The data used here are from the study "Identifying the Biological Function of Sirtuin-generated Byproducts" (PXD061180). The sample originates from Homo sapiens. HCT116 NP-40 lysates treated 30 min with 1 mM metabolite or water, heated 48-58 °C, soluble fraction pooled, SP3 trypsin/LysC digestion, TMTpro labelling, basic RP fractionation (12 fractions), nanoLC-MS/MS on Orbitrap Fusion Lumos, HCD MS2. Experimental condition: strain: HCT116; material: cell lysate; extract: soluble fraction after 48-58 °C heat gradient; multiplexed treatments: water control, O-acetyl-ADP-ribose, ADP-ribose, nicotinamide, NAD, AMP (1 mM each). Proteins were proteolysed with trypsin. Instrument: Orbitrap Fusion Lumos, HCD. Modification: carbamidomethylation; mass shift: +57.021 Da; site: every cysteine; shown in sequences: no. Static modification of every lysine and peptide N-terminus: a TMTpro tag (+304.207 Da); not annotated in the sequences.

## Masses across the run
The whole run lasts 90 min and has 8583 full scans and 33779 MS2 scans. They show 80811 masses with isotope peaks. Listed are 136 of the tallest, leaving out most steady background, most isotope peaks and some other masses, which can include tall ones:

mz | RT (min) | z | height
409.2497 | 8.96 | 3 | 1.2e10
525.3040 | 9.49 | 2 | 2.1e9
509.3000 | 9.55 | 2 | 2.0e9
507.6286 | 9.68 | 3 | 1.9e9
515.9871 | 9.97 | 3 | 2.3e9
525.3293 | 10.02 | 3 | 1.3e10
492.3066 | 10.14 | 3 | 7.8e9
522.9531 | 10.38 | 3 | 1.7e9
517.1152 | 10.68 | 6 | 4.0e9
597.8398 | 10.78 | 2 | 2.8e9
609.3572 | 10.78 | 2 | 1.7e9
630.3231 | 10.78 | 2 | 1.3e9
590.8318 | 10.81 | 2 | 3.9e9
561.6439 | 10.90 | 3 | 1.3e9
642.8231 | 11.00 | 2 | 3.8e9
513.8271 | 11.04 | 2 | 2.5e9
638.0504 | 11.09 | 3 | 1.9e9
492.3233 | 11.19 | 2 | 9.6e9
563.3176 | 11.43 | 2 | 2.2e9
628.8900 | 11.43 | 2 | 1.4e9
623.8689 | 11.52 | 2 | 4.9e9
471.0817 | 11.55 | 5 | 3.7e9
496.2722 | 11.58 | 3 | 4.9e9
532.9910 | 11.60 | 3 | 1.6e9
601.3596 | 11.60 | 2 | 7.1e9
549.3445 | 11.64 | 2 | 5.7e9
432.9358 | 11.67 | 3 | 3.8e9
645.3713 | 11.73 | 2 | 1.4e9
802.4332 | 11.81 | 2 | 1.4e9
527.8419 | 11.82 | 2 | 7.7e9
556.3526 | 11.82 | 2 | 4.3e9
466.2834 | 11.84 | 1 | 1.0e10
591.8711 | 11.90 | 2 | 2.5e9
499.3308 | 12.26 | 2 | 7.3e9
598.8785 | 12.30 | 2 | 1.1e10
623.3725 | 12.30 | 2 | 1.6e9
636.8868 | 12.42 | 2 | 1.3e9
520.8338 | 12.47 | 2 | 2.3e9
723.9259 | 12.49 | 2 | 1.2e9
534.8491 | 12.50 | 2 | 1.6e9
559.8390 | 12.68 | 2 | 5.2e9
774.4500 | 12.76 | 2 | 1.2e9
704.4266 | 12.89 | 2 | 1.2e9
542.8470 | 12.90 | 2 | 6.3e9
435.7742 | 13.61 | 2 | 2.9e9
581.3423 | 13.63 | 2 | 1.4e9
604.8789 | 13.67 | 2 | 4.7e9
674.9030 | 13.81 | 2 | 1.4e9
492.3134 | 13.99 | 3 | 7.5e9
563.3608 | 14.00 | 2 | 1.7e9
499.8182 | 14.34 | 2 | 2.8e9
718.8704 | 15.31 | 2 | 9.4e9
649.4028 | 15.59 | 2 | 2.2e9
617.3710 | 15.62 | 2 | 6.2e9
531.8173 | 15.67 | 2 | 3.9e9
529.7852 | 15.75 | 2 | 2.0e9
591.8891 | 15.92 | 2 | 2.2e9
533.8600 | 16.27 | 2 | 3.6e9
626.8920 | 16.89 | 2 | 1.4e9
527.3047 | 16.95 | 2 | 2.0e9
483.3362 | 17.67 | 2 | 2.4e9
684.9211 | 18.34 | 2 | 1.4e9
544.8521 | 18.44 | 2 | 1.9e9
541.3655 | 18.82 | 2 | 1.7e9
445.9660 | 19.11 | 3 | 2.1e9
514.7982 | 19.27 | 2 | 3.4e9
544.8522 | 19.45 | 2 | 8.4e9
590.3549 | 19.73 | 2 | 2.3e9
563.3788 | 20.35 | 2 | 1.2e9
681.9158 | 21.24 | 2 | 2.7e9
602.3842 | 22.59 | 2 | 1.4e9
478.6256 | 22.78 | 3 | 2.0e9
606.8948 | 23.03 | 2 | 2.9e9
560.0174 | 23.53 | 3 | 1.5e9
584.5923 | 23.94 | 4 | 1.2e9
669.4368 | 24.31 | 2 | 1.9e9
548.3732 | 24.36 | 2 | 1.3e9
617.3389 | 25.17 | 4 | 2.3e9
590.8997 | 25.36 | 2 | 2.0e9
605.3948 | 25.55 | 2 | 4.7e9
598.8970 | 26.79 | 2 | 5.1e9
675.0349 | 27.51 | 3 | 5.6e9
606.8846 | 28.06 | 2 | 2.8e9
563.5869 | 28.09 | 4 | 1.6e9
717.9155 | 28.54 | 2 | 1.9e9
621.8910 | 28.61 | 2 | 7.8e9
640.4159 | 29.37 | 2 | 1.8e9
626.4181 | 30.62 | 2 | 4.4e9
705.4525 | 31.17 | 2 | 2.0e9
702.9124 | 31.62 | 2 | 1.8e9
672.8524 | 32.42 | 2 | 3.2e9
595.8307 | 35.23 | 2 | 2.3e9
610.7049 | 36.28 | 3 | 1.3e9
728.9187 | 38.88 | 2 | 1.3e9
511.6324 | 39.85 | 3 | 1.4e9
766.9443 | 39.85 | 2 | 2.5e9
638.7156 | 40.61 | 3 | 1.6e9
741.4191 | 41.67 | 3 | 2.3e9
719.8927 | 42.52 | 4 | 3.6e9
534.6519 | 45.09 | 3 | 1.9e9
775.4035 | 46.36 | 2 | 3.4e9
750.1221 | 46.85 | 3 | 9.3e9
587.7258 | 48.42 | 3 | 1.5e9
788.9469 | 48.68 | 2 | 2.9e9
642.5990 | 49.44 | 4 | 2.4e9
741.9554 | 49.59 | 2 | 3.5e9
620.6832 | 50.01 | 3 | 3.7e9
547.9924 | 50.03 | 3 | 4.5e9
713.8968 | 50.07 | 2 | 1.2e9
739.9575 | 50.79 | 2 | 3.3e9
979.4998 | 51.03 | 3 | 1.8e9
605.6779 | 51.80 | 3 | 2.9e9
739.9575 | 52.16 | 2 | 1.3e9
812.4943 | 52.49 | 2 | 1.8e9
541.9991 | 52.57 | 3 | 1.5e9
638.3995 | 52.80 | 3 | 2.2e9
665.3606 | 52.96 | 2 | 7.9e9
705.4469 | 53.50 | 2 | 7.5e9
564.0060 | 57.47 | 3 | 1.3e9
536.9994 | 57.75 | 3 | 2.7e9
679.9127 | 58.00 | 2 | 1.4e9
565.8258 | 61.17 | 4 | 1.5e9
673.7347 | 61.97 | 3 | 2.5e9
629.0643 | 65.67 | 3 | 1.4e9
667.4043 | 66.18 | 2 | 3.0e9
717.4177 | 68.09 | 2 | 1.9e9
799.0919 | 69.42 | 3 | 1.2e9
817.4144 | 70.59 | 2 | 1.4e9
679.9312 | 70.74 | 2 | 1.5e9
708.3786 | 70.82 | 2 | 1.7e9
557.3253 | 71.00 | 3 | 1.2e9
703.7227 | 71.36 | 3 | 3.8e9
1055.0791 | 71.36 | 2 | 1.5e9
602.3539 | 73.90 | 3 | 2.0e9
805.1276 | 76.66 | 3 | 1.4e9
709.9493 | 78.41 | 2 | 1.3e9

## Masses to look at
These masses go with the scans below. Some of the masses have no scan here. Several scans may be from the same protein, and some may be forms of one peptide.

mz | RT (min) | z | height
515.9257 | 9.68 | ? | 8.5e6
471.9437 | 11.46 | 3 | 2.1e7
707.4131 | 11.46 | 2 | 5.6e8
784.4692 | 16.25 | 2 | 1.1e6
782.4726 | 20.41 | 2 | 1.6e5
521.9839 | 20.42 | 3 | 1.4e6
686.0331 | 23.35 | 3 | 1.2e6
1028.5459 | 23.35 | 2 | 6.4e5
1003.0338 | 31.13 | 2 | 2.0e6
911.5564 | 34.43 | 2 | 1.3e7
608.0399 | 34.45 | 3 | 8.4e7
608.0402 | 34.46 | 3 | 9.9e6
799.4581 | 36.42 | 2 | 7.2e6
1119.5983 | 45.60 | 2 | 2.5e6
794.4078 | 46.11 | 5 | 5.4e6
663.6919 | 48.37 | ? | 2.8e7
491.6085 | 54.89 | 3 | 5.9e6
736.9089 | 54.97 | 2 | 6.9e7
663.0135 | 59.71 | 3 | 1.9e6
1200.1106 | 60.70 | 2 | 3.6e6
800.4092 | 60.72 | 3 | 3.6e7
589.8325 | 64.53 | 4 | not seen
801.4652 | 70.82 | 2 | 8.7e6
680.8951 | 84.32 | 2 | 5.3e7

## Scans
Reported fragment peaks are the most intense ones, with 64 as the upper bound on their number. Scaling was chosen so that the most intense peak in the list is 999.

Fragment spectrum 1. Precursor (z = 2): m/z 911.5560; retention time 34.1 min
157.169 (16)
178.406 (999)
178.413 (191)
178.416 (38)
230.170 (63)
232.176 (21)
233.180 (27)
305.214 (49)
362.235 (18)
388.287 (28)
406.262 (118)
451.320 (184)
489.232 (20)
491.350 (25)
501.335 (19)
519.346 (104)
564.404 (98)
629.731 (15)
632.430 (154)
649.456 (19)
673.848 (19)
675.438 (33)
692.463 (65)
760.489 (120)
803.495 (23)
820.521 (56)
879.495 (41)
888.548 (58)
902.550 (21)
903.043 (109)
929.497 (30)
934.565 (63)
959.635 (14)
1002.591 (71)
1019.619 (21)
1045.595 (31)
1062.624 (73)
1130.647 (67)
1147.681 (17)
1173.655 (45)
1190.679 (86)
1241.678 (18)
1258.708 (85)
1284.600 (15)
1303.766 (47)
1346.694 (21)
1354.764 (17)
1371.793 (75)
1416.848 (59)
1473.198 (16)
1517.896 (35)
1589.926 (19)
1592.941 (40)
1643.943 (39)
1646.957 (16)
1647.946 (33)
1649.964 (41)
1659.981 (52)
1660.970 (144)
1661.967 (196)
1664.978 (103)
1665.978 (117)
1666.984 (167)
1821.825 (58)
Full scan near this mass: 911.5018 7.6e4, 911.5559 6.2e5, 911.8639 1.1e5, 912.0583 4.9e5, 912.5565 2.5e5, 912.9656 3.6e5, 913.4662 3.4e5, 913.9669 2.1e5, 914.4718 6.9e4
ID: TLLQQNQQLK
Estimated confidence: 99%
Fragment annotation:
157.169 (16) (none)
178.406 (999) (none)
178.413 (191) (none)
178.416 (38) (none)
230.170 (63) (none)
232.176 (21) (none)
233.180 (27) (none)
305.214 (49) (intact tag)
362.235 (18) (none)
388.287 (28) (none)
406.262 (118) (b1)
451.320 (184) (y1)
489.232 (20) (none)
491.350 (25) (a2)
501.335 (19) (b2-H2O)
519.346 (104) (b2)
564.404 (98) (y2)
629.731 (15) (none)
632.430 (154) (b3)
649.456 (19) (none)
673.848 (19) (none)
675.438 (33) (y3-NH3)
692.463 (65) (y3)
760.489 (120) (b4)
803.495 (23) (y4-NH3)
820.521 (56) (y4)
879.495 (41) (none)
888.548 (58) (b5)
902.550 (21) (p-H2O^2)
903.043 (109) (p-NH3^2)
929.497 (30) (none)
934.565 (63) (y5)
959.635 (14) (none)
1002.591 (71) (b6)
1019.619 (21) (none)
1045.595 (31) (y6-NH3)
1062.624 (73) (y6)
1130.647 (67) (b7)
1147.681 (17) (none)
1173.655 (45) (y7-NH3)
1190.679 (86) (y7)
1241.678 (18) (b8-NH3)
1258.708 (85) (b8)
1284.600 (15) (none)
1303.766 (47) (y8)
1346.694 (21) (none)
1354.764 (17) (b9-NH3)
1371.793 (75) (b9)
1416.848 (59) (y9)
1473.198 (16) (none)
1517.896 (35) (none)
1589.926 (19) (none)
1592.941 (40) (none)
1643.943 (39) (none)
1646.957 (16) (none)
1647.946 (33) (none)
1649.964 (41) (none)
1659.981 (52) (none)
1660.970 (144) (none)
1661.967 (196) (none)
1664.978 (103) (none)
1665.978 (117) (none)
1666.984 (167) (none)
1821.825 (58) (none)

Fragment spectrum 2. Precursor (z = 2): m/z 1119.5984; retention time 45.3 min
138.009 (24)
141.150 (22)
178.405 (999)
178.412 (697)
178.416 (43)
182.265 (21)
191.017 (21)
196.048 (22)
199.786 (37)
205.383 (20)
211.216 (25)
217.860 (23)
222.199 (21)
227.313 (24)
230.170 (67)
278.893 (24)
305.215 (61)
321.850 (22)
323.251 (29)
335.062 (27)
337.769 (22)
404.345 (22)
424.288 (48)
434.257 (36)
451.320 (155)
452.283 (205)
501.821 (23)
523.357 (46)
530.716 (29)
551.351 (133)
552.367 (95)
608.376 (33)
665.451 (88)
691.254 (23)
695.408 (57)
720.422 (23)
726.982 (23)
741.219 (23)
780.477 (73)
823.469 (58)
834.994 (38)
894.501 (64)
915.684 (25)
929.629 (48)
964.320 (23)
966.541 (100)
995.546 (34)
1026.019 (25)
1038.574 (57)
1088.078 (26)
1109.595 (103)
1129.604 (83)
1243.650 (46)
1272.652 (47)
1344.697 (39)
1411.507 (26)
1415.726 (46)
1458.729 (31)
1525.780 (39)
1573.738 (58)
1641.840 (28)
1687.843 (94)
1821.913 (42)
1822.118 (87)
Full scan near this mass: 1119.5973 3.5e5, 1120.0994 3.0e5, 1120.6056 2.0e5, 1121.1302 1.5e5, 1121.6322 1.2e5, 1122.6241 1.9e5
ID: FVGSQATNYGEDLTK
Estimated confidence: 99%
Fragment annotation:
138.009 (24) (none)
141.150 (22) (none)
178.405 (999) (none)
178.412 (697) (none)
178.416 (43) (none)
182.265 (21) (none)
191.017 (21) (none)
196.048 (22) (none)
199.786 (37) (none)
205.383 (20) (none)
211.216 (25) (none)
217.860 (23) (none)
222.199 (21) (none)
227.313 (24) (none)
230.170 (67) (none)
278.893 (24) (none)
305.215 (61) (intact tag)
321.850 (22) (none)
323.251 (29) (none)
335.062 (27) (none)
337.769 (22) (none)
404.345 (22) (none)
424.288 (48) (a1)
434.257 (36) (none)
451.320 (155) (y1)
452.283 (205) (b1)
501.821 (23) (none)
523.357 (46) (a2)
530.716 (29) (none)
551.351 (133) (b2)
552.367 (95) (y2)
608.376 (33) (b3)
665.451 (88) (y3)
691.254 (23) (none)
695.408 (57) (b4)
720.422 (23) (none)
726.982 (23) (none)
741.219 (23) (none)
780.477 (73) (y4)
823.469 (58) (b5)
834.994 (38) (none)
894.501 (64) (b6)
915.684 (25) (none)
929.629 (48) (none)
964.320 (23) (none)
966.541 (100) (y6)
995.546 (34) (b7)
1026.019 (25) (none)
1038.574 (57) (none)
1088.078 (26) (none)
1109.595 (103) (b8)
1129.604 (83) (y7)
1243.650 (46) (y8)
1272.652 (47) (b9)
1344.697 (39) (y9)
1411.507 (26) (none)
1415.726 (46) (y10)
1458.729 (31) (b11)
1525.780 (39) (y11-H2O)
1573.738 (58) (b12)
1641.840 (28) (none)
1687.843 (94) (y13)
1821.913 (42) (none)
1822.118 (87) (none)

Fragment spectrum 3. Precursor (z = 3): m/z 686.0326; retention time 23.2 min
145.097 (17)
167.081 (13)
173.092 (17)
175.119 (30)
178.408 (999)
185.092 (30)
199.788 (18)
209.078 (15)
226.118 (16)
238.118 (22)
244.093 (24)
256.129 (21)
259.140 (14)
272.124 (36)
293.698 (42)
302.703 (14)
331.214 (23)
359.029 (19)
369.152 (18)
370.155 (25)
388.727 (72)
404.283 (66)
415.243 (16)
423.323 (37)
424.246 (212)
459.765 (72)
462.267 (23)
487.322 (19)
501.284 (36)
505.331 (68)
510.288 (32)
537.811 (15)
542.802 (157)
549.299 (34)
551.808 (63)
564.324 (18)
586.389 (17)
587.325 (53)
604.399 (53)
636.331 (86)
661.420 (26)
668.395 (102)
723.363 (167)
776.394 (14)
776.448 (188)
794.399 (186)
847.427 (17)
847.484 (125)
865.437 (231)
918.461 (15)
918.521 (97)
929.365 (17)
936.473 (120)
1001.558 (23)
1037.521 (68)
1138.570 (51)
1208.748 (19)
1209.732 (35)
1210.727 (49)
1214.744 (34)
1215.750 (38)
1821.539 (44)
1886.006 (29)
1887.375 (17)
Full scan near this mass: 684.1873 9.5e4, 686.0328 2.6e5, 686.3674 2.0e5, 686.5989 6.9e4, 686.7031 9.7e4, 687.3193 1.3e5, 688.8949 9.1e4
ID: VTVGDAATTAAASSSSVTR
Estimated confidence: 99%
Fragment annotation:
145.097 (17) (internal AT-CO)
167.081 (13) (none)
173.092 (17) (internal AT)
175.119 (30) (y1)
178.408 (999) (none)
185.092 (30) (none)
199.788 (18) (none)
209.078 (15) (none)
226.118 (16) (none)
238.118 (22) (none)
244.093 (24) (internal GDA)
256.129 (21) (none)
259.140 (14) (y2-NH3)
272.124 (36) (internal VGD)
293.698 (42) (none)
302.703 (14) (none)
331.214 (23) (none)
359.029 (19) (none)
369.152 (18) (none)
370.155 (25) (none)
388.727 (72) (none)
404.283 (66) (b1)
415.243 (16) (none)
423.323 (37) (none)
424.246 (212) (none)
459.765 (72) (none)
462.267 (23) (y4)
487.322 (19) (b2-H2O)
501.284 (36) (none)
505.331 (68) (b2)
510.288 (32) (none)
537.811 (15) (none)
542.802 (157) (none)
549.299 (34) (y5)
551.808 (63) (none)
564.324 (18) (none)
586.389 (17) (b3-H2O)
587.325 (53) (none)
604.399 (53) (b3)
636.331 (86) (y6)
661.420 (26) (b4)
668.395 (102) (none)
723.363 (167) (y7)
776.394 (14) (none)
776.448 (188) (b5)
794.399 (186) (y8)
847.427 (17) (y9-H2O)
847.484 (125) (b6)
865.437 (231) (y9)
918.461 (15) (y10-H2O)
918.521 (97) (b7)
929.365 (17) (none)
936.473 (120) (y10)
1001.558 (23) (b8-H2O)
1037.521 (68) (y11)
1138.570 (51) (y12)
1208.748 (19) (none)
1209.732 (35) (none)
1210.727 (49) (none)
1214.744 (34) (none)
1215.750 (38) (none)
1821.539 (44) (none)
1886.006 (29) (none)
1887.375 (17) (none)

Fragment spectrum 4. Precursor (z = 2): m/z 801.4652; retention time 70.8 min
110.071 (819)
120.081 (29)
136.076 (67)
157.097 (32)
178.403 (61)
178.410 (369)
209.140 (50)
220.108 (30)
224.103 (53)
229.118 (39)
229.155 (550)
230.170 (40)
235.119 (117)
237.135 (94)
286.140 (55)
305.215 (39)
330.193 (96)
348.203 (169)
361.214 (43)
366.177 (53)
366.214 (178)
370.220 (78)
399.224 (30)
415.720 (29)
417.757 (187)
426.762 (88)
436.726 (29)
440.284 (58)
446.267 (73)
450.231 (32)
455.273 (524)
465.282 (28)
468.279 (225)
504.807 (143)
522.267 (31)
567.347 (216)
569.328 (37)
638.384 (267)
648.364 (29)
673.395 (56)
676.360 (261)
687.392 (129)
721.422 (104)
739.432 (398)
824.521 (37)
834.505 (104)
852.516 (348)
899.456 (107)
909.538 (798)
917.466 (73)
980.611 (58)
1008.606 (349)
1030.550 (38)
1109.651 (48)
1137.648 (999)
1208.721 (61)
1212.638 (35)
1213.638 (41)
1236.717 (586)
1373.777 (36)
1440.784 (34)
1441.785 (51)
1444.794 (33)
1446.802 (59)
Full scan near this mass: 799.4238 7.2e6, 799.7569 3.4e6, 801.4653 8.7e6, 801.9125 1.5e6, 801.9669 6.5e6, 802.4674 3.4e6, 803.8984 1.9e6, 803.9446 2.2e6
ID: YVATLGVEVHPL
Estimated confidence: 99%
Fragment annotation:
110.071 (819) (immonium H)
120.081 (29) (none)
136.076 (67) (immonium Y)
157.097 (32) (internal GV)
178.403 (61) (none)
178.410 (369) (none)
209.140 (50) (internal VH-CO)
220.108 (30) (none)
224.103 (53) (none)
229.118 (39) (internal VE)
229.155 (550) (y2)
230.170 (40) (none)
235.119 (117) (internal HP)
237.135 (94) (internal VH)
286.140 (55) (internal GVE)
305.215 (39) (intact tag)
330.193 (96) (none)
348.203 (169) (y3-H2O)
361.214 (43) (none)
366.177 (53) (internal EVH)
366.214 (178) (y3)
370.220 (78) (none)
399.224 (30) (internal LGVE)
415.720 (29) (none)
417.757 (187) (none)
426.762 (88) (none)
436.726 (29) (none)
440.284 (58) (a1)
446.267 (73) (none)
450.231 (32) (none)
455.273 (524) (none)
465.282 (28) (y4)
468.279 (225) (b1)
504.807 (143) (none)
522.267 (31) (none)
567.347 (216) (b2)
569.328 (37) (none)
638.384 (267) (b3)
648.364 (29) (none)
673.395 (56) (none)
676.360 (261) (none)
687.392 (129) (b10^2)
721.422 (104) (b4-H2O)
739.432 (398) (b4)
824.521 (37) (a5)
834.505 (104) (b5-H2O)
852.516 (348) (b5)
899.456 (107) (none)
909.538 (798) (b6)
917.466 (73) (none)
980.611 (58) (a7)
1008.606 (349) (b7)
1030.550 (38) (none)
1109.651 (48) (a8)
1137.648 (999) (b8)
1208.721 (61) (a9)
1212.638 (35) (none)
1213.638 (41) (none)
1236.717 (586) (b9)
1373.777 (36) (b10)
1440.784 (34) (none)
1441.785 (51) (none)
1444.794 (33) (none)
1446.802 (59) (none)

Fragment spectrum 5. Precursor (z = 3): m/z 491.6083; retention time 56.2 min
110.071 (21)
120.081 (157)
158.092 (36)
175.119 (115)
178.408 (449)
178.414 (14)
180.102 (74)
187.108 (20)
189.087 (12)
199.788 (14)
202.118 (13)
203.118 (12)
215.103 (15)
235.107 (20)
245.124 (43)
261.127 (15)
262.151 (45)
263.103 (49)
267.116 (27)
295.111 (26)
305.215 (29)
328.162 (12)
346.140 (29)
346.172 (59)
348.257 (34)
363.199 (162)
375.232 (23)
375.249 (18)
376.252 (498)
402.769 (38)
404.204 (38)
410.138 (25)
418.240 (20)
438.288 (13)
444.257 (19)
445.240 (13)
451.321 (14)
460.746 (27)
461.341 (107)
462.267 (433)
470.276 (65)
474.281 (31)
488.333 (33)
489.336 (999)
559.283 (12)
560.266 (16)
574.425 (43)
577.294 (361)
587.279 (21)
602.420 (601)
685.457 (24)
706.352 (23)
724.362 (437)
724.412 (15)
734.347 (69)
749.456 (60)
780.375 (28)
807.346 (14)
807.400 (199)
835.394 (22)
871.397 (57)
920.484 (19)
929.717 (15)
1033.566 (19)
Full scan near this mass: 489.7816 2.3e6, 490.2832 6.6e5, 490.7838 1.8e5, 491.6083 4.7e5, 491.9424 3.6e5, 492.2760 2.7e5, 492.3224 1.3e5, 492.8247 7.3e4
ID: AIIM[Oxidation]FDVTSR
Estimated confidence: 99%
Fragment annotation:
110.071 (21) (none)
120.081 (157) (immonium F)
158.092 (36) (y1-NH3)
175.119 (115) (y1)
178.408 (449) (none)
178.414 (14) (none)
180.102 (74) (none)
187.108 (20) (internal DV-CO)
189.087 (12) (internal TS)
199.788 (14) (none)
202.118 (13) (none)
203.118 (12) (none)
215.103 (15) (internal DV)
235.107 (20) (internal FD-CO)
245.124 (43) (y2-NH3)
261.127 (15) (internal IM[Oxidation])
262.151 (45) (y2)
263.103 (49) (internal FD)
267.116 (27) (internal M[Oxidation]F-CO)
295.111 (26) (internal M[Oxidation]F)
305.215 (29) (intact tag)
328.162 (12) (none)
346.140 (29) (none)
346.172 (59) (y3-NH3)
348.257 (34) (a1)
363.199 (162) (y3)
375.232 (23) (none)
375.249 (18) (none)
376.252 (498) (b1)
402.769 (38) (none)
404.204 (38) (none)
410.138 (25) (internal M[Oxidation]FD)
418.240 (20) (none)
438.288 (13) (none)
444.257 (19) (y4-H2O)
445.240 (13) (y4-NH3)
451.321 (14) (none)
460.746 (27) (none)
461.341 (107) (a2)
462.267 (433) (y4)
470.276 (65) (p-CH4SO^3)
474.281 (31) (none)
488.333 (33) (none)
489.336 (999) (b2)
559.283 (12) (y5-H2O)
560.266 (16) (y5-NH3)
574.425 (43) (a3)
577.294 (361) (y5)
587.279 (21) (none)
602.420 (601) (b3)
685.457 (24) (b4-CH4SO)
706.352 (23) (y6-H2O)
724.362 (437) (y6)
724.412 (15) (none)
734.347 (69) (none)
749.456 (60) (b4)
780.375 (28) (none)
807.346 (14) (none)
807.400 (199) (y7-CH4SO)
835.394 (22) (none)
871.397 (57) (y7)
920.484 (19) (y8-CH4SO)
929.717 (15) (none)
1033.566 (19) (y9-CH4SO)

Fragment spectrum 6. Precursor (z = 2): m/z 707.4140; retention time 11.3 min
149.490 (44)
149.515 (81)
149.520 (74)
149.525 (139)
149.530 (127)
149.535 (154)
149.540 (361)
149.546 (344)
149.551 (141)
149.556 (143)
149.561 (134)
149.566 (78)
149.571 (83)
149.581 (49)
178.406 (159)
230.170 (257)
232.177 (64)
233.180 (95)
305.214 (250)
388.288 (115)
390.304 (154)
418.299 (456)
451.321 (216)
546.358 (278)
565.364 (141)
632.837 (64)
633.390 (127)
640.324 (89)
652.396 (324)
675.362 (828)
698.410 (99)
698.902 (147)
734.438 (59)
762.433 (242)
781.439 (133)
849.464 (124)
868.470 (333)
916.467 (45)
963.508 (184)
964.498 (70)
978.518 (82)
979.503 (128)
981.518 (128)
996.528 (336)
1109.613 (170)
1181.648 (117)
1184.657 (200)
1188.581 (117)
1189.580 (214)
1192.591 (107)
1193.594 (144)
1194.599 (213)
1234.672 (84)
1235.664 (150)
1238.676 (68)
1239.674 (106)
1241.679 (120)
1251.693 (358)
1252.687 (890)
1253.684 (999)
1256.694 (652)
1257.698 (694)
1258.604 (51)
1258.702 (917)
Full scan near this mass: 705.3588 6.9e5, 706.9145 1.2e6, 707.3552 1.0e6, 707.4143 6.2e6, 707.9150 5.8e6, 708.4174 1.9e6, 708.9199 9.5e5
ID: LQSESNK
Estimated confidence: 99%
Fragment annotation:
149.490 (44) (none)
149.515 (81) (none)
149.520 (74) (none)
149.525 (139) (none)
149.530 (127) (none)
149.535 (154) (none)
149.540 (361) (none)
149.546 (344) (none)
149.551 (141) (none)
149.556 (143) (none)
149.561 (134) (none)
149.566 (78) (none)
149.571 (83) (none)
149.581 (49) (none)
178.406 (159) (none)
230.170 (257) (none)
232.177 (64) (none)
233.180 (95) (none)
305.214 (250) (intact tag)
388.288 (115) (none)
390.304 (154) (a1)
418.299 (456) (b1)
451.321 (216) (y1)
546.358 (278) (b2)
565.364 (141) (y2)
632.837 (64) (none)
633.390 (127) (b3)
640.324 (89) (none)
652.396 (324) (y3)
675.362 (828) (none)
698.410 (99) (p-H2O^2)
698.902 (147) (p-NH3^2)
734.438 (59) (a4)
762.433 (242) (b4)
781.439 (133) (y4)
849.464 (124) (b5)
868.470 (333) (y5)
916.467 (45) (none)
963.508 (184) (b6)
964.498 (70) (none)
978.518 (82) (y6-H2O)
979.503 (128) (y6-NH3)
981.518 (128) (none)
996.528 (336) (y6)
1109.613 (170) (none)
1181.648 (117) (none)
1184.657 (200) (none)
1188.581 (117) (none)
1189.580 (214) (none)
1192.591 (107) (none)
1193.594 (144) (none)
1194.599 (213) (none)
1234.672 (84) (none)
1235.664 (150) (none)
1238.676 (68) (none)
1239.674 (106) (none)
1241.679 (120) (none)
1251.693 (358) (none)
1252.687 (890) (none)
1253.684 (999) (none)
1256.694 (652) (none)
1257.698 (694) (none)
1258.604 (51) (none)
1258.702 (917) (none)

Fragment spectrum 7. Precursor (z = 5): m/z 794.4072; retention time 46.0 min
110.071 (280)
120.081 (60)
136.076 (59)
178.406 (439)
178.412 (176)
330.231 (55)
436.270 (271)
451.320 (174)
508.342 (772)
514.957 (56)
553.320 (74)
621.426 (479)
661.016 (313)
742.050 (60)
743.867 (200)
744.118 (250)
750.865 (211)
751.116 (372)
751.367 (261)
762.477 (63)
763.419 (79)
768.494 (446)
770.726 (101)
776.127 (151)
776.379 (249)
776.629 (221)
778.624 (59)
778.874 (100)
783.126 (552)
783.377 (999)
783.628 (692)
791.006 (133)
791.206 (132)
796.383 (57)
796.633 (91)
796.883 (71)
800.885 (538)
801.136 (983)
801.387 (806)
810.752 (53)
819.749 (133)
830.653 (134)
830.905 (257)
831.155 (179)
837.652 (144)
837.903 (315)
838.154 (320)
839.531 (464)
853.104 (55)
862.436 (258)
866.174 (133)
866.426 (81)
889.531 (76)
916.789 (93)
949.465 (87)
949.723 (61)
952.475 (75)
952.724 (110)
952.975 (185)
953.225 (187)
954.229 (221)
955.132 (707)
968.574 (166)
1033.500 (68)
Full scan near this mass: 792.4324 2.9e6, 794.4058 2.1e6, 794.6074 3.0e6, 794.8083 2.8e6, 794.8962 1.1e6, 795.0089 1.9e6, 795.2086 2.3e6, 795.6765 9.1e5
ID: VVRPDSELGERPPEDNQSFQYDHEAFLGK
Estimated confidence: 99%
Fragment annotation:
110.071 (280) (immonium H)
120.081 (60) (immonium F)
136.076 (59) (immonium Y)
178.406 (439) (none)
178.412 (176) (none)
330.231 (55) (b3^2)
436.270 (271) (b5^2)
451.320 (174) (y1)
508.342 (772) (y2)
514.957 (56) (b11^3)
553.320 (74) (y7^2)
621.426 (479) (y3)
661.016 (313) (b15^3)
742.050 (60) (none)
743.867 (200) (none)
744.118 (250) (none)
750.865 (211) (none)
751.116 (372) (none)
751.367 (261) (none)
762.477 (63) (none)
763.419 (79) (b11-NH3^2)
768.494 (446) (y4)
770.726 (101) (b18^3)
776.127 (151) (none)
776.379 (249) (none)
776.629 (221) (none)
778.624 (59) (none)
778.874 (100) (none)
783.126 (552) (none)
783.377 (999) (none)
783.628 (692) (none)
791.006 (133) (p-NH3^5)
791.206 (132) (p-NH3^5 iso1)
796.383 (57) (none)
796.633 (91) (none)
796.883 (71) (none)
800.885 (538) (none)
801.136 (983) (none)
801.387 (806) (none)
810.752 (53) (none)
819.749 (133) (b19^3)
830.653 (134) (none)
830.905 (257) (none)
831.155 (179) (none)
837.652 (144) (none)
837.903 (315) (none)
838.154 (320) (none)
839.531 (464) (y5)
853.104 (55) (none)
862.436 (258) (b20^3)
866.174 (133) (none)
866.426 (81) (none)
889.531 (76) (none)
916.789 (93) (b21^3)
949.465 (87) (none)
949.723 (61) (none)
952.475 (75) (none)
952.724 (110) (none)
952.975 (185) (none)
953.225 (187) (none)
954.229 (221) (none)
955.132 (707) (b22^3)
968.574 (166) (y6)
1033.500 (68) (none)

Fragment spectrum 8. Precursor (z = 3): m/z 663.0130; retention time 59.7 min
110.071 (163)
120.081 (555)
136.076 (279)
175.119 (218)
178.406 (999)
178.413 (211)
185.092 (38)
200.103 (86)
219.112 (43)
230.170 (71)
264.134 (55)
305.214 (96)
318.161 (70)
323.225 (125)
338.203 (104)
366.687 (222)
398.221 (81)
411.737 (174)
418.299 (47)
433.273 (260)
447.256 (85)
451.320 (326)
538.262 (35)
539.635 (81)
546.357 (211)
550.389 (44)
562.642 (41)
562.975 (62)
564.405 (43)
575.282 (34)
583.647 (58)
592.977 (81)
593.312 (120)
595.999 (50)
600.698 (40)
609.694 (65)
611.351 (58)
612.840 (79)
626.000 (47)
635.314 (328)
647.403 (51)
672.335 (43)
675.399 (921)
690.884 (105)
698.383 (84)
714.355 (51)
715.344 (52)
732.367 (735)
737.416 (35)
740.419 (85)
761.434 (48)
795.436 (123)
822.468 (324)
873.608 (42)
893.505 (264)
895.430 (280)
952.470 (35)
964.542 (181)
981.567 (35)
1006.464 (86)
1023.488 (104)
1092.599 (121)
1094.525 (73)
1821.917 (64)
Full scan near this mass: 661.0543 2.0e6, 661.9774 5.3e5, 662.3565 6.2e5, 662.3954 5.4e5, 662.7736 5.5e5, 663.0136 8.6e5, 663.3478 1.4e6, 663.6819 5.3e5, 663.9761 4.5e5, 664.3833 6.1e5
ID: QLEFAAQYPPTFDR
Estimated confidence: 99%
Fragment annotation:
110.071 (163) (none)
120.081 (555) (immonium F)
136.076 (279) (immonium Y)
175.119 (218) (y1)
178.406 (999) (none)
178.413 (211) (none)
185.092 (38) (none)
200.103 (86) (internal AQ)
219.112 (43) (y3^2)
230.170 (71) (none)
264.134 (55) (none)
305.214 (96) (intact tag)
318.161 (70) (y5^2)
323.225 (125) (none)
338.203 (104) (none)
366.687 (222) (y6^2)
398.221 (81) (none)
411.737 (174) (none)
418.299 (47) (none)
433.273 (260) (b1)
447.256 (85) (none)
451.320 (326) (none)
538.262 (35) (y4)
539.635 (81) (none)
546.357 (211) (b2)
550.389 (44) (none)
562.642 (41) (none)
562.975 (62) (none)
564.405 (43) (none)
575.282 (34) (none)
583.647 (58) (none)
592.977 (81) (none)
593.312 (120) (none)
595.999 (50) (none)
600.698 (40) (none)
609.694 (65) (none)
611.351 (58) (none)
612.840 (79) (none)
626.000 (47) (none)
635.314 (328) (y5)
647.403 (51) (a3)
672.335 (43) (none)
675.399 (921) (b3)
690.884 (105) (none)
698.383 (84) (none)
714.355 (51) (y6-H2O)
715.344 (52) (y6-NH3)
732.367 (735) (y6)
737.416 (35) (none)
740.419 (85) (none)
761.434 (48) (none)
795.436 (123) (none)
822.468 (324) (b4)
873.608 (42) (none)
893.505 (264) (b5)
895.430 (280) (y7)
952.470 (35) (none)
964.542 (181) (b6)
981.567 (35) (none)
1006.464 (86) (y8-NH3)
1023.488 (104) (y8)
1092.599 (121) (b7)
1094.525 (73) (y9)
1821.917 (64) (none)

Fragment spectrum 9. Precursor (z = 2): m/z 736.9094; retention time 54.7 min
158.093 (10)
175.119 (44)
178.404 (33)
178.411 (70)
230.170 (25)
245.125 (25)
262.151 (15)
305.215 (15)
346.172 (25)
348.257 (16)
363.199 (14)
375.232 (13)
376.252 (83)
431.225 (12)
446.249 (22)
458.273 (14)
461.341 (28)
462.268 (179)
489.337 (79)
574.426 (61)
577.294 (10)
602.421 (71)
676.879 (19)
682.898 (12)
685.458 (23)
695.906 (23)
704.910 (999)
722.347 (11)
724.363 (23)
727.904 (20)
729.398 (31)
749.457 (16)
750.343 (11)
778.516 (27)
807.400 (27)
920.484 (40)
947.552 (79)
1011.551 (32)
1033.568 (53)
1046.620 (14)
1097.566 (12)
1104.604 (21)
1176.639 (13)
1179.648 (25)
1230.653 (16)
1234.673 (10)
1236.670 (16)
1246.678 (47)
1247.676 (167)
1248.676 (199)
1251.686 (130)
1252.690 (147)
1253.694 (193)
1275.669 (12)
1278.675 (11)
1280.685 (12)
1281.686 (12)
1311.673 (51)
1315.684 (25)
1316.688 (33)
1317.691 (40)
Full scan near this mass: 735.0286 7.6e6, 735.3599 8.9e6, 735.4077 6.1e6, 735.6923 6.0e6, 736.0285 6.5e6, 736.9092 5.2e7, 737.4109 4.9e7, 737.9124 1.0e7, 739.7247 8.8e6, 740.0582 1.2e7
The same neutral mass as scan 5, in a different charge state, but 2 min earlier. Recurring here: that scan's b3, b4, y1, y2, y3, y4, y5 and y6.
ID: AIIM[Oxidation]FDVTSR
Estimated confidence: 99%
Fragment annotation:
158.093 (10) (y1-NH3)
175.119 (44) (y1)
178.404 (33) (none)
178.411 (70) (none)
230.170 (25) (none)
245.125 (25) (y2-NH3)
262.151 (15) (y2)
305.215 (15) (intact tag)
346.172 (25) (y3-NH3)
348.257 (16) (a1)
363.199 (14) (y3)
375.232 (13) (none)
376.252 (83) (b1)
431.225 (12) (none)
446.249 (22) (none)
458.273 (14) (none)
461.341 (28) (a2)
462.268 (179) (y4)
489.337 (79) (b2)
574.426 (61) (a3)
577.294 (10) (y5)
602.421 (71) (b3)
676.879 (19) (none)
682.898 (12) (none)
685.458 (23) (b4-CH4SO)
695.906 (23) (none)
704.910 (999) (p-CH4SO^2)
722.347 (11) (none)
724.363 (23) (y6)
727.904 (20) (p-H2O^2)
729.398 (31) (none)
749.457 (16) (b4)
750.343 (11) (none)
778.516 (27) (none)
807.400 (27) (y7-CH4SO)
920.484 (40) (y8-CH4SO)
947.552 (79) (b6-CH4SO)
1011.551 (32) (b6)
1033.568 (53) (y9-CH4SO)
1046.620 (14) (b7-CH4SO)
1097.566 (12) (y9)
1104.604 (21) (none)
1176.639 (13) (none)
1179.648 (25) (none)
1230.653 (16) (none)
1234.673 (10) (none)
1236.670 (16) (none)
1246.678 (47) (none)
1247.676 (167) (none)
1248.676 (199) (none)
1251.686 (130) (none)
1252.690 (147) (none)
1253.694 (193) (none)
1275.669 (12) (none)
1278.675 (11) (none)
1280.685 (12) (b9-H2O)
1281.686 (12) (b9-H2O iso1)
1311.673 (51) (none)
1315.684 (25) (none)
1316.688 (33) (none)
1317.691 (40) (none)

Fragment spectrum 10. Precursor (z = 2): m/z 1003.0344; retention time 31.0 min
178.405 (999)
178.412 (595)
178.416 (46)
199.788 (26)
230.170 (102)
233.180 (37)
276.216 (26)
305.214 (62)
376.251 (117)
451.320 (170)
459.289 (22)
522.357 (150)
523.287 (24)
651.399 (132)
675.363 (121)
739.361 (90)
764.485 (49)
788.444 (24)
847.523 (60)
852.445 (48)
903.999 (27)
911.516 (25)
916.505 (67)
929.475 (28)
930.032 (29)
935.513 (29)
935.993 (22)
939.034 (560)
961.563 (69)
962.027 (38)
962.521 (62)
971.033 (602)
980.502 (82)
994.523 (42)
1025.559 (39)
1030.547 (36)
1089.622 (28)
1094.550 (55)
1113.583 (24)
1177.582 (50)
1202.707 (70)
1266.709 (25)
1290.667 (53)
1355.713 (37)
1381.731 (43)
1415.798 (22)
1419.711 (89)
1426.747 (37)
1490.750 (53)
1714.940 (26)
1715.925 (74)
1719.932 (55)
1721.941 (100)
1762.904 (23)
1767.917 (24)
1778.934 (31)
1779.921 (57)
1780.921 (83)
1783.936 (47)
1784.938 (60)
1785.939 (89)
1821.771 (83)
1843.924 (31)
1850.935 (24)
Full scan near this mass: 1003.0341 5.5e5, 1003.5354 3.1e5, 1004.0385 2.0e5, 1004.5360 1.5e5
ID: AM[Oxidation]TDLQNM[Oxidation]LEAK
Estimated confidence: 99%
Fragment annotation:
178.405 (999) (none)
178.412 (595) (none)
178.416 (46) (none)
199.788 (26) (none)
230.170 (102) (none)
233.180 (37) (none)
276.216 (26) (none)
305.214 (62) (intact tag)
376.251 (117) (b1)
451.320 (170) (y1)
459.289 (22) (b2-CH4SO)
522.357 (150) (y2)
523.287 (24) (b2)
651.399 (132) (y3)
675.363 (121) (b4-CH4SO)
739.361 (90) (b4)
764.485 (49) (y4)
788.444 (24) (b5-CH4SO)
847.523 (60) (y5-CH4SO)
852.445 (48) (b5)
903.999 (27) (none)
911.516 (25) (y5)
916.505 (67) (b6-CH4SO)
929.475 (28) (none)
930.032 (29) (none)
935.513 (29) (none)
935.993 (22) (none)
939.034 (560) (none)
961.563 (69) (y6-CH4SO)
962.027 (38) (none)
962.521 (62) (none)
971.033 (602) (p-CH4SO^2)
980.502 (82) (b6)
994.523 (42) (p-NH3^2)
1025.559 (39) (y6)
1030.547 (36) (b7-CH4SO)
1089.622 (28) (y7-CH4SO)
1094.550 (55) (b7)
1113.583 (24) (none)
1177.582 (50) (b8-CH4SO)
1202.707 (70) (y8-CH4SO)
1266.709 (25) (y8)
1290.667 (53) (b9-CH4SO)
1355.713 (37) (none)
1381.731 (43) (y9)
1415.798 (22) (none)
1419.711 (89) (b10-CH4SO)
1426.747 (37) (none)
1490.750 (53) (b11-CH4SO)
1714.940 (26) (none)
1715.925 (74) (none)
1719.932 (55) (none)
1721.941 (100) (none)
1762.904 (23) (none)
1767.917 (24) (none)
1778.934 (31) (none)
1779.921 (57) (none)
1780.921 (83) (none)
1783.936 (47) (none)
1784.938 (60) (none)
1785.939 (89) (none)
1821.771 (83) (none)
1843.924 (31) (none)
1850.935 (24) (none)

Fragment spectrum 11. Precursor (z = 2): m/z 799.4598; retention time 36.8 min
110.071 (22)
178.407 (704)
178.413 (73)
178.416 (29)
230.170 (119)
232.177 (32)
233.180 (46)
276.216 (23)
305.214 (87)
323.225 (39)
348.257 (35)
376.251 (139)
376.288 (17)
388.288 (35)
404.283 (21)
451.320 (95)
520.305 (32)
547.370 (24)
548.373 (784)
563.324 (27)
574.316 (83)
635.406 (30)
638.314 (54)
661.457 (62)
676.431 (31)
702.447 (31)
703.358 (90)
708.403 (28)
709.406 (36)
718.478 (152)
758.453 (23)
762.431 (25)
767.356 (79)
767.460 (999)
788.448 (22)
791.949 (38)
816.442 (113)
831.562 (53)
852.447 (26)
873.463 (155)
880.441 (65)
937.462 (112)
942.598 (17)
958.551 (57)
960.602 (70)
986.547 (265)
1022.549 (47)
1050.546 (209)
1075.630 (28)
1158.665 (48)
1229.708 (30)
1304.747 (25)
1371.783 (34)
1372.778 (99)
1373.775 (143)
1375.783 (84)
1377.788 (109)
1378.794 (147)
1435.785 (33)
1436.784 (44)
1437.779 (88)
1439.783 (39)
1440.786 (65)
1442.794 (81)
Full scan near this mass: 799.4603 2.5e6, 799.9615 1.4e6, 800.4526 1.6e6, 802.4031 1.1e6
ID: AM[Oxidation]DEIGLPK
Estimated confidence: 99%
Fragment annotation:
110.071 (22) (none)
178.407 (704) (none)
178.413 (73) (none)
178.416 (29) (none)
230.170 (119) (none)
232.177 (32) (none)
233.180 (46) (none)
276.216 (23) (none)
305.214 (87) (intact tag)
323.225 (39) (none)
348.257 (35) (a1)
376.251 (139) (b1)
376.288 (17) (none)
388.288 (35) (none)
404.283 (21) (none)
451.320 (95) (y1)
520.305 (32) (none)
547.370 (24) (none)
548.373 (784) (y2)
563.324 (27) (none)
574.316 (83) (b3-CH4SO)
635.406 (30) (none)
638.314 (54) (b3)
661.457 (62) (y3)
676.431 (31) (none)
702.447 (31) (none)
703.358 (90) (b4-CH4SO)
708.403 (28) (none)
709.406 (36) (none)
718.478 (152) (y4)
758.453 (23) (none)
762.431 (25) (none)
767.356 (79) (b4)
767.460 (999) (p-CH4SO^2)
788.448 (22) (none)
791.949 (38) (none)
816.442 (113) (b5-CH4SO)
831.562 (53) (y5)
852.447 (26) (a5)
873.463 (155) (b6-CH4SO)
880.441 (65) (b5)
937.462 (112) (b6)
942.598 (17) (y6-H2O)
958.551 (57) (none)
960.602 (70) (y6)
986.547 (265) (b7-CH4SO)
1022.549 (47) (a7)
1050.546 (209) (b7)
1075.630 (28) (y7)
1158.665 (48) (y8-CH4SO)
1229.708 (30) (none)
1304.747 (25) (none)
1371.783 (34) (none)
1372.778 (99) (none)
1373.775 (143) (none)
1375.783 (84) (none)
1377.788 (109) (none)
1378.794 (147) (none)
1435.785 (33) (none)
1436.784 (44) (none)
1437.779 (88) (none)
1439.783 (39) (none)
1440.786 (65) (none)
1442.794 (81) (none)

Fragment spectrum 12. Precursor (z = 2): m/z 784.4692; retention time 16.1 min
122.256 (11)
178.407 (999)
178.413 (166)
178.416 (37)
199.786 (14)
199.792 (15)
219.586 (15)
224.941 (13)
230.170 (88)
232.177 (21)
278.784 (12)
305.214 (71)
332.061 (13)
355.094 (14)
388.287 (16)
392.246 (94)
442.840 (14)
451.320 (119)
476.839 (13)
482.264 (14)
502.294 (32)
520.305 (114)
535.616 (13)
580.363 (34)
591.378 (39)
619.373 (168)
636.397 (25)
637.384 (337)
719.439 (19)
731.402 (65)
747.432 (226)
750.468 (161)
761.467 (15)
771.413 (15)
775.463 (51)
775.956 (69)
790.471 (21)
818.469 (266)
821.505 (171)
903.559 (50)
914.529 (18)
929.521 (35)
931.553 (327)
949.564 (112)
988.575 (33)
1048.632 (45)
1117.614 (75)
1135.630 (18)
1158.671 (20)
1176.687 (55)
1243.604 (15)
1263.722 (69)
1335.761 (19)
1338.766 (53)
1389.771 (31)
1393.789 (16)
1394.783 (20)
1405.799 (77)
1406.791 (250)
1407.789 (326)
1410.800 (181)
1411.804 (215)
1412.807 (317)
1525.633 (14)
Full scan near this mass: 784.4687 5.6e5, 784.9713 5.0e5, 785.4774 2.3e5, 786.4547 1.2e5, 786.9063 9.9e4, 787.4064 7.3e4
ID: SQVQAIGEK
Estimated confidence: 99%
Fragment annotation:
122.256 (11) (none)
178.407 (999) (none)
178.413 (166) (none)
178.416 (37) (none)
199.786 (14) (none)
199.792 (15) (none)
219.586 (15) (none)
224.941 (13) (none)
230.170 (88) (none)
232.177 (21) (none)
278.784 (12) (none)
305.214 (71) (intact tag)
332.061 (13) (none)
355.094 (14) (none)
388.287 (16) (none)
392.246 (94) (b1)
442.840 (14) (none)
451.320 (119) (y1)
476.839 (13) (none)
482.264 (14) (none)
502.294 (32) (b2-H2O)
520.305 (114) (b2)
535.616 (13) (none)
580.363 (34) (y2)
591.378 (39) (a3)
619.373 (168) (b3)
636.397 (25) (none)
637.384 (337) (y3)
719.439 (19) (a4)
731.402 (65) (none)
747.432 (226) (b4)
750.468 (161) (y4)
761.467 (15) (none)
771.413 (15) (none)
775.463 (51) (p-H2O^2)
775.956 (69) (p-NH3^2)
790.471 (21) (a5)
818.469 (266) (b5)
821.505 (171) (y5)
903.559 (50) (a6)
914.529 (18) (b6-NH3)
929.521 (35) (none)
931.553 (327) (b6)
949.564 (112) (y6)
988.575 (33) (b7)
1048.632 (45) (y7)
1117.614 (75) (b8)
1135.630 (18) (none)
1158.671 (20) (y8-H2O)
1176.687 (55) (y8)
1243.604 (15) (none)
1263.722 (69) (none)
1335.761 (19) (none)
1338.766 (53) (none)
1389.771 (31) (none)
1393.789 (16) (none)
1394.783 (20) (none)
1405.799 (77) (none)
1406.791 (250) (none)
1407.789 (326) (none)
1410.800 (181) (none)
1411.804 (215) (none)
1412.807 (317) (none)
1525.633 (14) (none)

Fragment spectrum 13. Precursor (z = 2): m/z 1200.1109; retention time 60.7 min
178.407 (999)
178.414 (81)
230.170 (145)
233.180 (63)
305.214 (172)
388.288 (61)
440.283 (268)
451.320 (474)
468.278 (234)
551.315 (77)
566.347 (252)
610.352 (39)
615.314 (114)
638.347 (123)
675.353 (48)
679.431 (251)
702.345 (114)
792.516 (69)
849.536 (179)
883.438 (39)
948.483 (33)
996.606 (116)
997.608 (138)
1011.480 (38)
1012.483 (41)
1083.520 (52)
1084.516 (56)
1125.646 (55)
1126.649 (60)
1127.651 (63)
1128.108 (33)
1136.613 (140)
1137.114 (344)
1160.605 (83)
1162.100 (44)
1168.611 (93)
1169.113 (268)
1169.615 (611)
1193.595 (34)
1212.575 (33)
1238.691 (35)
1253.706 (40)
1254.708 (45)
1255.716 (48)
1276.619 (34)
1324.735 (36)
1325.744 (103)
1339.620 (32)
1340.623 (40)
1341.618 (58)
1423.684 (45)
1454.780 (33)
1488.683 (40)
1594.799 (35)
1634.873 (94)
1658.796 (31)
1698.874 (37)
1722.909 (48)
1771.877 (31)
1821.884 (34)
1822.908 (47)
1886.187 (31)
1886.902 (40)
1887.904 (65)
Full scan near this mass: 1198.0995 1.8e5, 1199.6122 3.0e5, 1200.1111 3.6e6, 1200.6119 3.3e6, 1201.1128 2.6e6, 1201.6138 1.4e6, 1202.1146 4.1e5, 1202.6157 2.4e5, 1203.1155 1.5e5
ID: YM[Oxidation]SPM[Oxidation]EAQEFGILDK
Estimated confidence: 99%
Fragment annotation:
178.407 (999) (none)
178.414 (81) (none)
230.170 (145) (none)
233.180 (63) (none)
305.214 (172) (intact tag)
388.288 (61) (none)
440.283 (268) (a1)
451.320 (474) (y1)
468.278 (234) (b1)
551.315 (77) (b2-CH4SO)
566.347 (252) (y2)
610.352 (39) (none)
615.314 (114) (b2)
638.347 (123) (b3-CH4SO)
675.353 (48) (none)
679.431 (251) (y3)
702.345 (114) (b3)
792.516 (69) (y4)
849.536 (179) (y5)
883.438 (39) (none)
948.483 (33) (none)
996.606 (116) (y6)
997.608 (138) (y6 iso1)
1011.480 (38) (b6-CH4SO)
1012.483 (41) (b6-CH4SO iso1)
1083.520 (52) (none)
1084.516 (56) (none)
1125.646 (55) (y7)
1126.649 (60) (y7 iso1)
1127.651 (63) (y7 iso2)
1128.108 (33) (none)
1136.613 (140) (none)
1137.114 (344) (none)
1160.605 (83) (none)
1162.100 (44) (none)
1168.611 (93) (none)
1169.113 (268) (none)
1169.615 (611) (none)
1193.595 (34) (none)
1212.575 (33) (none)
1238.691 (35) (none)
1253.706 (40) (y8)
1254.708 (45) (y8 iso1)
1255.716 (48) (y8 iso2)
1276.619 (34) (none)
1324.735 (36) (y9)
1325.744 (103) (none)
1339.620 (32) (b9-CH4SO)
1340.623 (40) (b9-CH4SO iso1)
1341.618 (58) (b9-CH4SO iso2)
1423.684 (45) (none)
1454.780 (33) (none)
1488.683 (40) (none)
1594.799 (35) (none)
1634.873 (94) (none)
1658.796 (31) (none)
1698.874 (37) (none)
1722.909 (48) (none)
1771.877 (31) (none)
1821.884 (34) (none)
1822.908 (47) (none)
1886.187 (31) (none)
1886.902 (40) (none)
1887.904 (65) (none)

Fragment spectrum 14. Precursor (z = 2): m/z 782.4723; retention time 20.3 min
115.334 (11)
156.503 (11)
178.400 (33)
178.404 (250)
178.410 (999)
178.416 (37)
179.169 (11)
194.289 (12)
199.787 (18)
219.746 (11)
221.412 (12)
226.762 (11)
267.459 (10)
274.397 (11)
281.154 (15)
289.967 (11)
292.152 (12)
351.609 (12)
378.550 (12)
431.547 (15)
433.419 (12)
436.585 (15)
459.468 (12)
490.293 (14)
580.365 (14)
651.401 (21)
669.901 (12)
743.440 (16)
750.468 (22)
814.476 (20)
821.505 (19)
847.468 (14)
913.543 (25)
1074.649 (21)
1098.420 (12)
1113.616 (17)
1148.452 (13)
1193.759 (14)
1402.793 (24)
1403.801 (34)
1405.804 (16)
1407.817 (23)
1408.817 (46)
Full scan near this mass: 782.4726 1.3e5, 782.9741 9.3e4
ID: NAGPVAVAEK
Estimated confidence: 90%
Fragment annotation:
115.334 (11) (none)
156.503 (11) (none)
178.400 (33) (none)
178.404 (250) (none)
178.410 (999) (none)
178.416 (37) (none)
179.169 (11) (none)
194.289 (12) (none)
199.787 (18) (none)
219.746 (11) (none)
221.412 (12) (none)
226.762 (11) (none)
267.459 (10) (none)
274.397 (11) (none)
281.154 (15) (none)
289.967 (11) (none)
292.152 (12) (none)
351.609 (12) (none)
378.550 (12) (none)
431.547 (15) (none)
433.419 (12) (none)
436.585 (15) (none)
459.468 (12) (none)
490.293 (14) (b2)
580.365 (14) (y2)
651.401 (21) (y3)
669.901 (12) (none)
743.440 (16) (b5)
750.468 (22) (y4)
814.476 (20) (b6)
821.505 (19) (y5)
847.468 (14) (none)
913.543 (25) (b7)
1074.649 (21) (y8)
1098.420 (12) (none)
1113.616 (17) (b9)
1148.452 (13) (none)
1193.759 (14) (none)
1402.793 (24) (none)
1403.801 (34) (none)
1405.804 (16) (none)
1407.817 (23) (none)
1408.817 (46) (none)

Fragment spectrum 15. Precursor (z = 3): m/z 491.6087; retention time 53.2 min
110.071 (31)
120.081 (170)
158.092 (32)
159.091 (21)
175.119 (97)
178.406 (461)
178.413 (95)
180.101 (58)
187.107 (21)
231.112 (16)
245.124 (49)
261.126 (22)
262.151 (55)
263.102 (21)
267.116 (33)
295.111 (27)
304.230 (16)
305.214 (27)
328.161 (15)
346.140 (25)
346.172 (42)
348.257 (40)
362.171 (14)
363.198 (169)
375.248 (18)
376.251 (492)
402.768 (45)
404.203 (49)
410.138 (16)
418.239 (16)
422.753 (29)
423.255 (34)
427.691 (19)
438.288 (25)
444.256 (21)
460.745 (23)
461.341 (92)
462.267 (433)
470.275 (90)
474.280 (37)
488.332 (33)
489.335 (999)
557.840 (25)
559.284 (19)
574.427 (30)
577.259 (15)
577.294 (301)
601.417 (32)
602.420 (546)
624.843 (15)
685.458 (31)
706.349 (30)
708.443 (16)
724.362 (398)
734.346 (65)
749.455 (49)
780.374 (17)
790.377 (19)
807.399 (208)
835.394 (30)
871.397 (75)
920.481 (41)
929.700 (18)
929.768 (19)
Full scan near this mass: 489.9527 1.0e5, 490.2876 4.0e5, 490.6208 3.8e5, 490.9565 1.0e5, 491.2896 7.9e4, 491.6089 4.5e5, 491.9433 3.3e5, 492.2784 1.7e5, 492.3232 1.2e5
Same neutral mass as scan 9, in a different charge state, but 2 min earlier. The peaks in common include that scan's b3, b4, y1, y2, y3, y4, y5 and y6.
ID: AIIM[Oxidation]FDVTSR
Estimated confidence: 99%
Fragment annotation:
110.071 (31) (none)
120.081 (170) (immonium F)
158.092 (32) (y1-NH3)
159.091 (21) (none)
175.119 (97) (y1)
178.406 (461) (none)
178.413 (95) (none)
180.101 (58) (none)
187.107 (21) (none)
231.112 (16) (none)
245.124 (49) (y2-NH3)
261.126 (22) (internal IM[Oxidation])
262.151 (55) (y2)
263.102 (21) (internal FD)
267.116 (33) (internal M[Oxidation]F-CO)
295.111 (27) (internal M[Oxidation]F)
304.230 (16) (none)
305.214 (27) (intact tag)
328.161 (15) (none)
346.140 (25) (none)
346.172 (42) (y3-NH3)
348.257 (40) (a1)
362.171 (14) (internal FDV)
363.198 (169) (y3)
375.248 (18) (none)
376.251 (492) (b1)
402.768 (45) (none)
404.203 (49) (none)
410.138 (16) (internal M[Oxidation]FD)
418.239 (16) (none)
422.753 (29) (none)
423.255 (34) (none)
427.691 (19) (y7-NH3^2)
438.288 (25) (none)
444.256 (21) (y4-H2O)
460.745 (23) (none)
461.341 (92) (a2)
462.267 (433) (y4)
470.275 (90) (p-CH4SO^3)
474.280 (37) (none)
488.332 (33) (none)
489.335 (999) (b2)
557.840 (25) (none)
559.284 (19) (y5-H2O)
574.427 (30) (a3)
577.259 (15) (none)
577.294 (301) (y5)
601.417 (32) (none)
602.420 (546) (b3)
624.843 (15) (none)
685.458 (31) (b4-CH4SO)
706.349 (30) (y6-H2O)
708.443 (16) (none)
724.362 (398) (y6)
734.346 (65) (none)
749.455 (49) (b4)
780.374 (17) (none)
790.377 (19) (none)
807.399 (208) (y7-CH4SO)
835.394 (30) (none)
871.397 (75) (y7)
920.481 (41) (y8-CH4SO)
929.700 (18) (none)
929.768 (19) (none)

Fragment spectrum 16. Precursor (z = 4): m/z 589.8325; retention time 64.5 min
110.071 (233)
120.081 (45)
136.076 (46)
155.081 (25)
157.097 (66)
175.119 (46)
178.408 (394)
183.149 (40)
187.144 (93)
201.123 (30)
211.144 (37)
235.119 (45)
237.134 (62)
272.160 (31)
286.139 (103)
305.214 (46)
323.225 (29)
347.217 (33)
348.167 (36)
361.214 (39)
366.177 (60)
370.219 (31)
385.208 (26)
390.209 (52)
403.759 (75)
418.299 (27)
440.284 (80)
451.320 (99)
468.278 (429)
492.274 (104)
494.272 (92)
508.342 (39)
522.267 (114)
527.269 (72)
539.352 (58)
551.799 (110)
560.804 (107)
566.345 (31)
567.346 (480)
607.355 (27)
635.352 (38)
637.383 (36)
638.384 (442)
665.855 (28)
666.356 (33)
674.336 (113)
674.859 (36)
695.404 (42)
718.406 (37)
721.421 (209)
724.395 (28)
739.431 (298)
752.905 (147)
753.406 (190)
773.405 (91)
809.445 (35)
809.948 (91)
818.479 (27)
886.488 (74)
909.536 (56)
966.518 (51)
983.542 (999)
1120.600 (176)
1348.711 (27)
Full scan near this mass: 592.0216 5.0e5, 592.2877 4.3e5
Compared with scan 4, this peptide measures about 754.39 Da heavier. The peaks in common include that scan's b1, b2, b3, b4 and b6. Moved by the same mass: that scan's y2 to 983.542 (y8 here), y3 to 1120.600 (y9 here).
ID: YVATLGVEVHPLVFHTNR
Estimated confidence: 99%
Fragment annotation:
110.071 (233) (immonium H)
120.081 (45) (immonium F)
136.076 (46) (immonium Y)
155.081 (25) (none)
157.097 (66) (internal GV)
175.119 (46) (y1)
178.408 (394) (none)
183.149 (40) (internal PL-CO)
187.144 (93) (none)
201.123 (30) (none)
211.144 (37) (internal PL)
235.119 (45) (internal HP)
237.134 (62) (internal VH)
272.160 (31) (internal VAT)
286.139 (103) (internal GVE)
305.214 (46) (intact tag)
323.225 (29) (none)
347.217 (33) (none)
348.167 (36) (internal EVH-H2O)
361.214 (39) (none)
366.177 (60) (internal EVH)
370.219 (31) (none)
385.208 (26) (internal GVEV)
390.209 (52) (y3)
403.759 (75) (none)
418.299 (27) (none)
440.284 (80) (a1)
451.320 (99) (none)
468.278 (429) (b1)
492.274 (104) (y8^2)
494.272 (92) (none)
508.342 (39) (none)
522.267 (114) (none)
527.269 (72) (y4)
539.352 (58) (a2)
551.799 (110) (y9-H2O^2)
560.804 (107) (y9^2)
566.345 (31) (none)
567.346 (480) (b2)
607.355 (27) (none)
635.352 (38) (none)
637.383 (36) (none)
638.384 (442) (b3)
665.855 (28) (y11-H2O^2)
666.356 (33) (y11-H2O^2 iso1)
674.336 (113) (y5)
674.859 (36) (y11^2)
695.404 (42) (none)
718.406 (37) (none)
721.421 (209) (b4-H2O)
724.395 (28) (y12^2)
739.431 (298) (b4)
752.905 (147) (y13^2)
753.406 (190) (y13^2 iso1)
773.405 (91) (y6)
809.445 (35) (y14^2)
809.948 (91) (none)
818.479 (27) (none)
886.488 (74) (y7)
909.536 (56) (b6)
966.518 (51) (y8-NH3)
983.542 (999) (y8)
1120.600 (176) (y9)
1348.711 (27) (y11)

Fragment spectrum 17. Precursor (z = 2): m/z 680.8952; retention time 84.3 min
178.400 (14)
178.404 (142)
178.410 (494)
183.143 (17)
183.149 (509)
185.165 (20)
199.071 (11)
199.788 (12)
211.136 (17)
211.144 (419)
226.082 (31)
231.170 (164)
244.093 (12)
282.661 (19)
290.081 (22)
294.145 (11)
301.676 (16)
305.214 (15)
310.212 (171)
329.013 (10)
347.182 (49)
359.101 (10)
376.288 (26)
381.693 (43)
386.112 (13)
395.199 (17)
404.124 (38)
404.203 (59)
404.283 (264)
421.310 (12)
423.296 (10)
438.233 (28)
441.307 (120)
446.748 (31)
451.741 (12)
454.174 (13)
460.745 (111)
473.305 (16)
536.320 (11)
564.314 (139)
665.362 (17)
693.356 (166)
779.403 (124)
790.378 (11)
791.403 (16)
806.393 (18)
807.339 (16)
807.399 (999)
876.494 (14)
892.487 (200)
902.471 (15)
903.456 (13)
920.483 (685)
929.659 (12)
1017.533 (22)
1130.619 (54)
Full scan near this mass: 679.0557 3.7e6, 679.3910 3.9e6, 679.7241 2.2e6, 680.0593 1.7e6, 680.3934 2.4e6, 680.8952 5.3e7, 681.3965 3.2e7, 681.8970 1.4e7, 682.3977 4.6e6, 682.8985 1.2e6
ID: VCENIPIVL
Estimated confidence: 99%
Fragment annotation:
178.400 (14) (none)
178.404 (142) (none)
178.410 (494) (none)
183.143 (17) (none)
183.149 (509) (internal IP-CO)
185.165 (20) (none)
199.071 (11) (none)
199.788 (12) (none)
211.136 (17) (none)
211.144 (419) (internal IP)
226.082 (31) (internal EN-H2O)
231.170 (164) (y2)
244.093 (12) (internal EN)
282.661 (19) (none)
290.081 (22) (internal CE)
294.145 (11) (none)
301.676 (16) (none)
305.214 (15) (intact tag)
310.212 (171) (internal PIV)
329.013 (10) (none)
347.182 (49) (none)
359.101 (10) (none)
376.288 (26) (a1)
381.693 (43) (none)
386.112 (13) (internal CEN-H2O)
395.199 (17) (none)
404.124 (38) (internal CEN)
404.203 (59) (none)
404.283 (264) (b1)
421.310 (12) (none)
423.296 (10) (y4-H2O)
438.233 (28) (none)
441.307 (120) (y4)
446.748 (31) (none)
451.741 (12) (none)
454.174 (13) (none)
460.745 (111) (none)
473.305 (16) (none)
536.320 (11) (a2)
564.314 (139) (b2)
665.362 (17) (a3)
693.356 (166) (b3)
779.403 (124) (a4)
790.378 (11) (b4-NH3)
791.403 (16) (none)
806.393 (18) (none)
807.339 (16) (none)
807.399 (999) (b4)
876.494 (14) (none)
892.487 (200) (a5)
902.471 (15) (b5-H2O)
903.456 (13) (b5-NH3)
920.483 (685) (b5)
929.659 (12) (none)
1017.533 (22) (b6)
1130.619 (54) (b7)

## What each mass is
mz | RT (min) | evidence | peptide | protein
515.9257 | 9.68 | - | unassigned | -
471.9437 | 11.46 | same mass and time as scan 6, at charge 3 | LQSESNK | CLPP
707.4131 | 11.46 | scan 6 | LQSESNK | CLPP
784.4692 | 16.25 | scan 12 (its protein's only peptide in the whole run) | SQVQAIGEK | WASHC1 (or a close relative) (rests on one peptide)
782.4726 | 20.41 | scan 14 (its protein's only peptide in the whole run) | NAGPVAVAEK | ZNF451 (rests on one peptide)
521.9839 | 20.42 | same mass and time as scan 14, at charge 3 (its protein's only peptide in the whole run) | NAGPVAVAEK | ZNF451 (rests on one peptide)
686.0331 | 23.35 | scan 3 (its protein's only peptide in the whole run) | VTVGDAATTAAASSSSVTR | ZBTB21 (rests on one peptide)
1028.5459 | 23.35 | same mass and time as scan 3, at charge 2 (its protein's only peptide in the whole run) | VTVGDAATTAAASSSSVTR | ZBTB21 (rests on one peptide)
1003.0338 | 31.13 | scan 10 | AM[Oxidation]TDLQNM[Oxidation]LEAK | GOLGA3
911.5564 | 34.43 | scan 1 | TLLQQNQQLK | GOLGA3
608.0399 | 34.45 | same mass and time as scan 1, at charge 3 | TLLQQNQQLK | GOLGA3
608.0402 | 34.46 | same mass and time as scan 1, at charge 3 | TLLQQNQQLK | GOLGA3
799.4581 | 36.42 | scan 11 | AM[Oxidation]DEIGLPK | IQGAP1
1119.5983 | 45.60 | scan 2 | FVGSQATNYGEDLTK | RCN1
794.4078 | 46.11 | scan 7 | VVRPDSELGERPPEDNQSFQYDHEAFLGK | RCN1
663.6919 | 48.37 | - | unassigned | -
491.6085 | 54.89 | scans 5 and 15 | AIIM[Oxidation]FDVTSR | RAN
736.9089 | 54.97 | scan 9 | AIIM[Oxidation]FDVTSR | RAN
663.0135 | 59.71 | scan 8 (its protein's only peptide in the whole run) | QLEFAAQYPPTFDR | PTCD1 (rests on one peptide)
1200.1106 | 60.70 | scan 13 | YM[Oxidation]SPM[Oxidation]EAQEFGILDK | CLPP
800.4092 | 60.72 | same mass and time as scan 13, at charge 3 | YM[Oxidation]SPM[Oxidation]EAQEFGILDK | CLPP
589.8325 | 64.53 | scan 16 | YVATLGVEVHPLVFHTNR | RAN
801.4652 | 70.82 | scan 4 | YVATLGVEVHPL | RAN
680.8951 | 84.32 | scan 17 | VCENIPIVL | RAN

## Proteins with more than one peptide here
- Scans 1 and 10: 2 peptides of Golgin subfamily A member 3 (GOLGA3, Q08378). These scans cover residues 483-494 and 1362-1371 of its 1498 residues.
- Scans 2 and 7: 2 peptides of Reticulocalbin-1 (RCN1, Q15293). These scans cover residues 38-66 and 312-326 of its 331 residues.
- Scans 4, 5, 9, 15, 16 and 17: 4 peptides of GTP-binding nuclear protein Ran (RAN, P62826). These scans cover residues 39-56, 86-95 and 111-119 of its 216 residues.
- Scans 6 and 13: 2 peptides of ATP-dependent Clp protease proteolytic subunit, mitochondrial (CLPP, Q16740). These scans cover residues 106-112 and 229-243 of its 277 residues.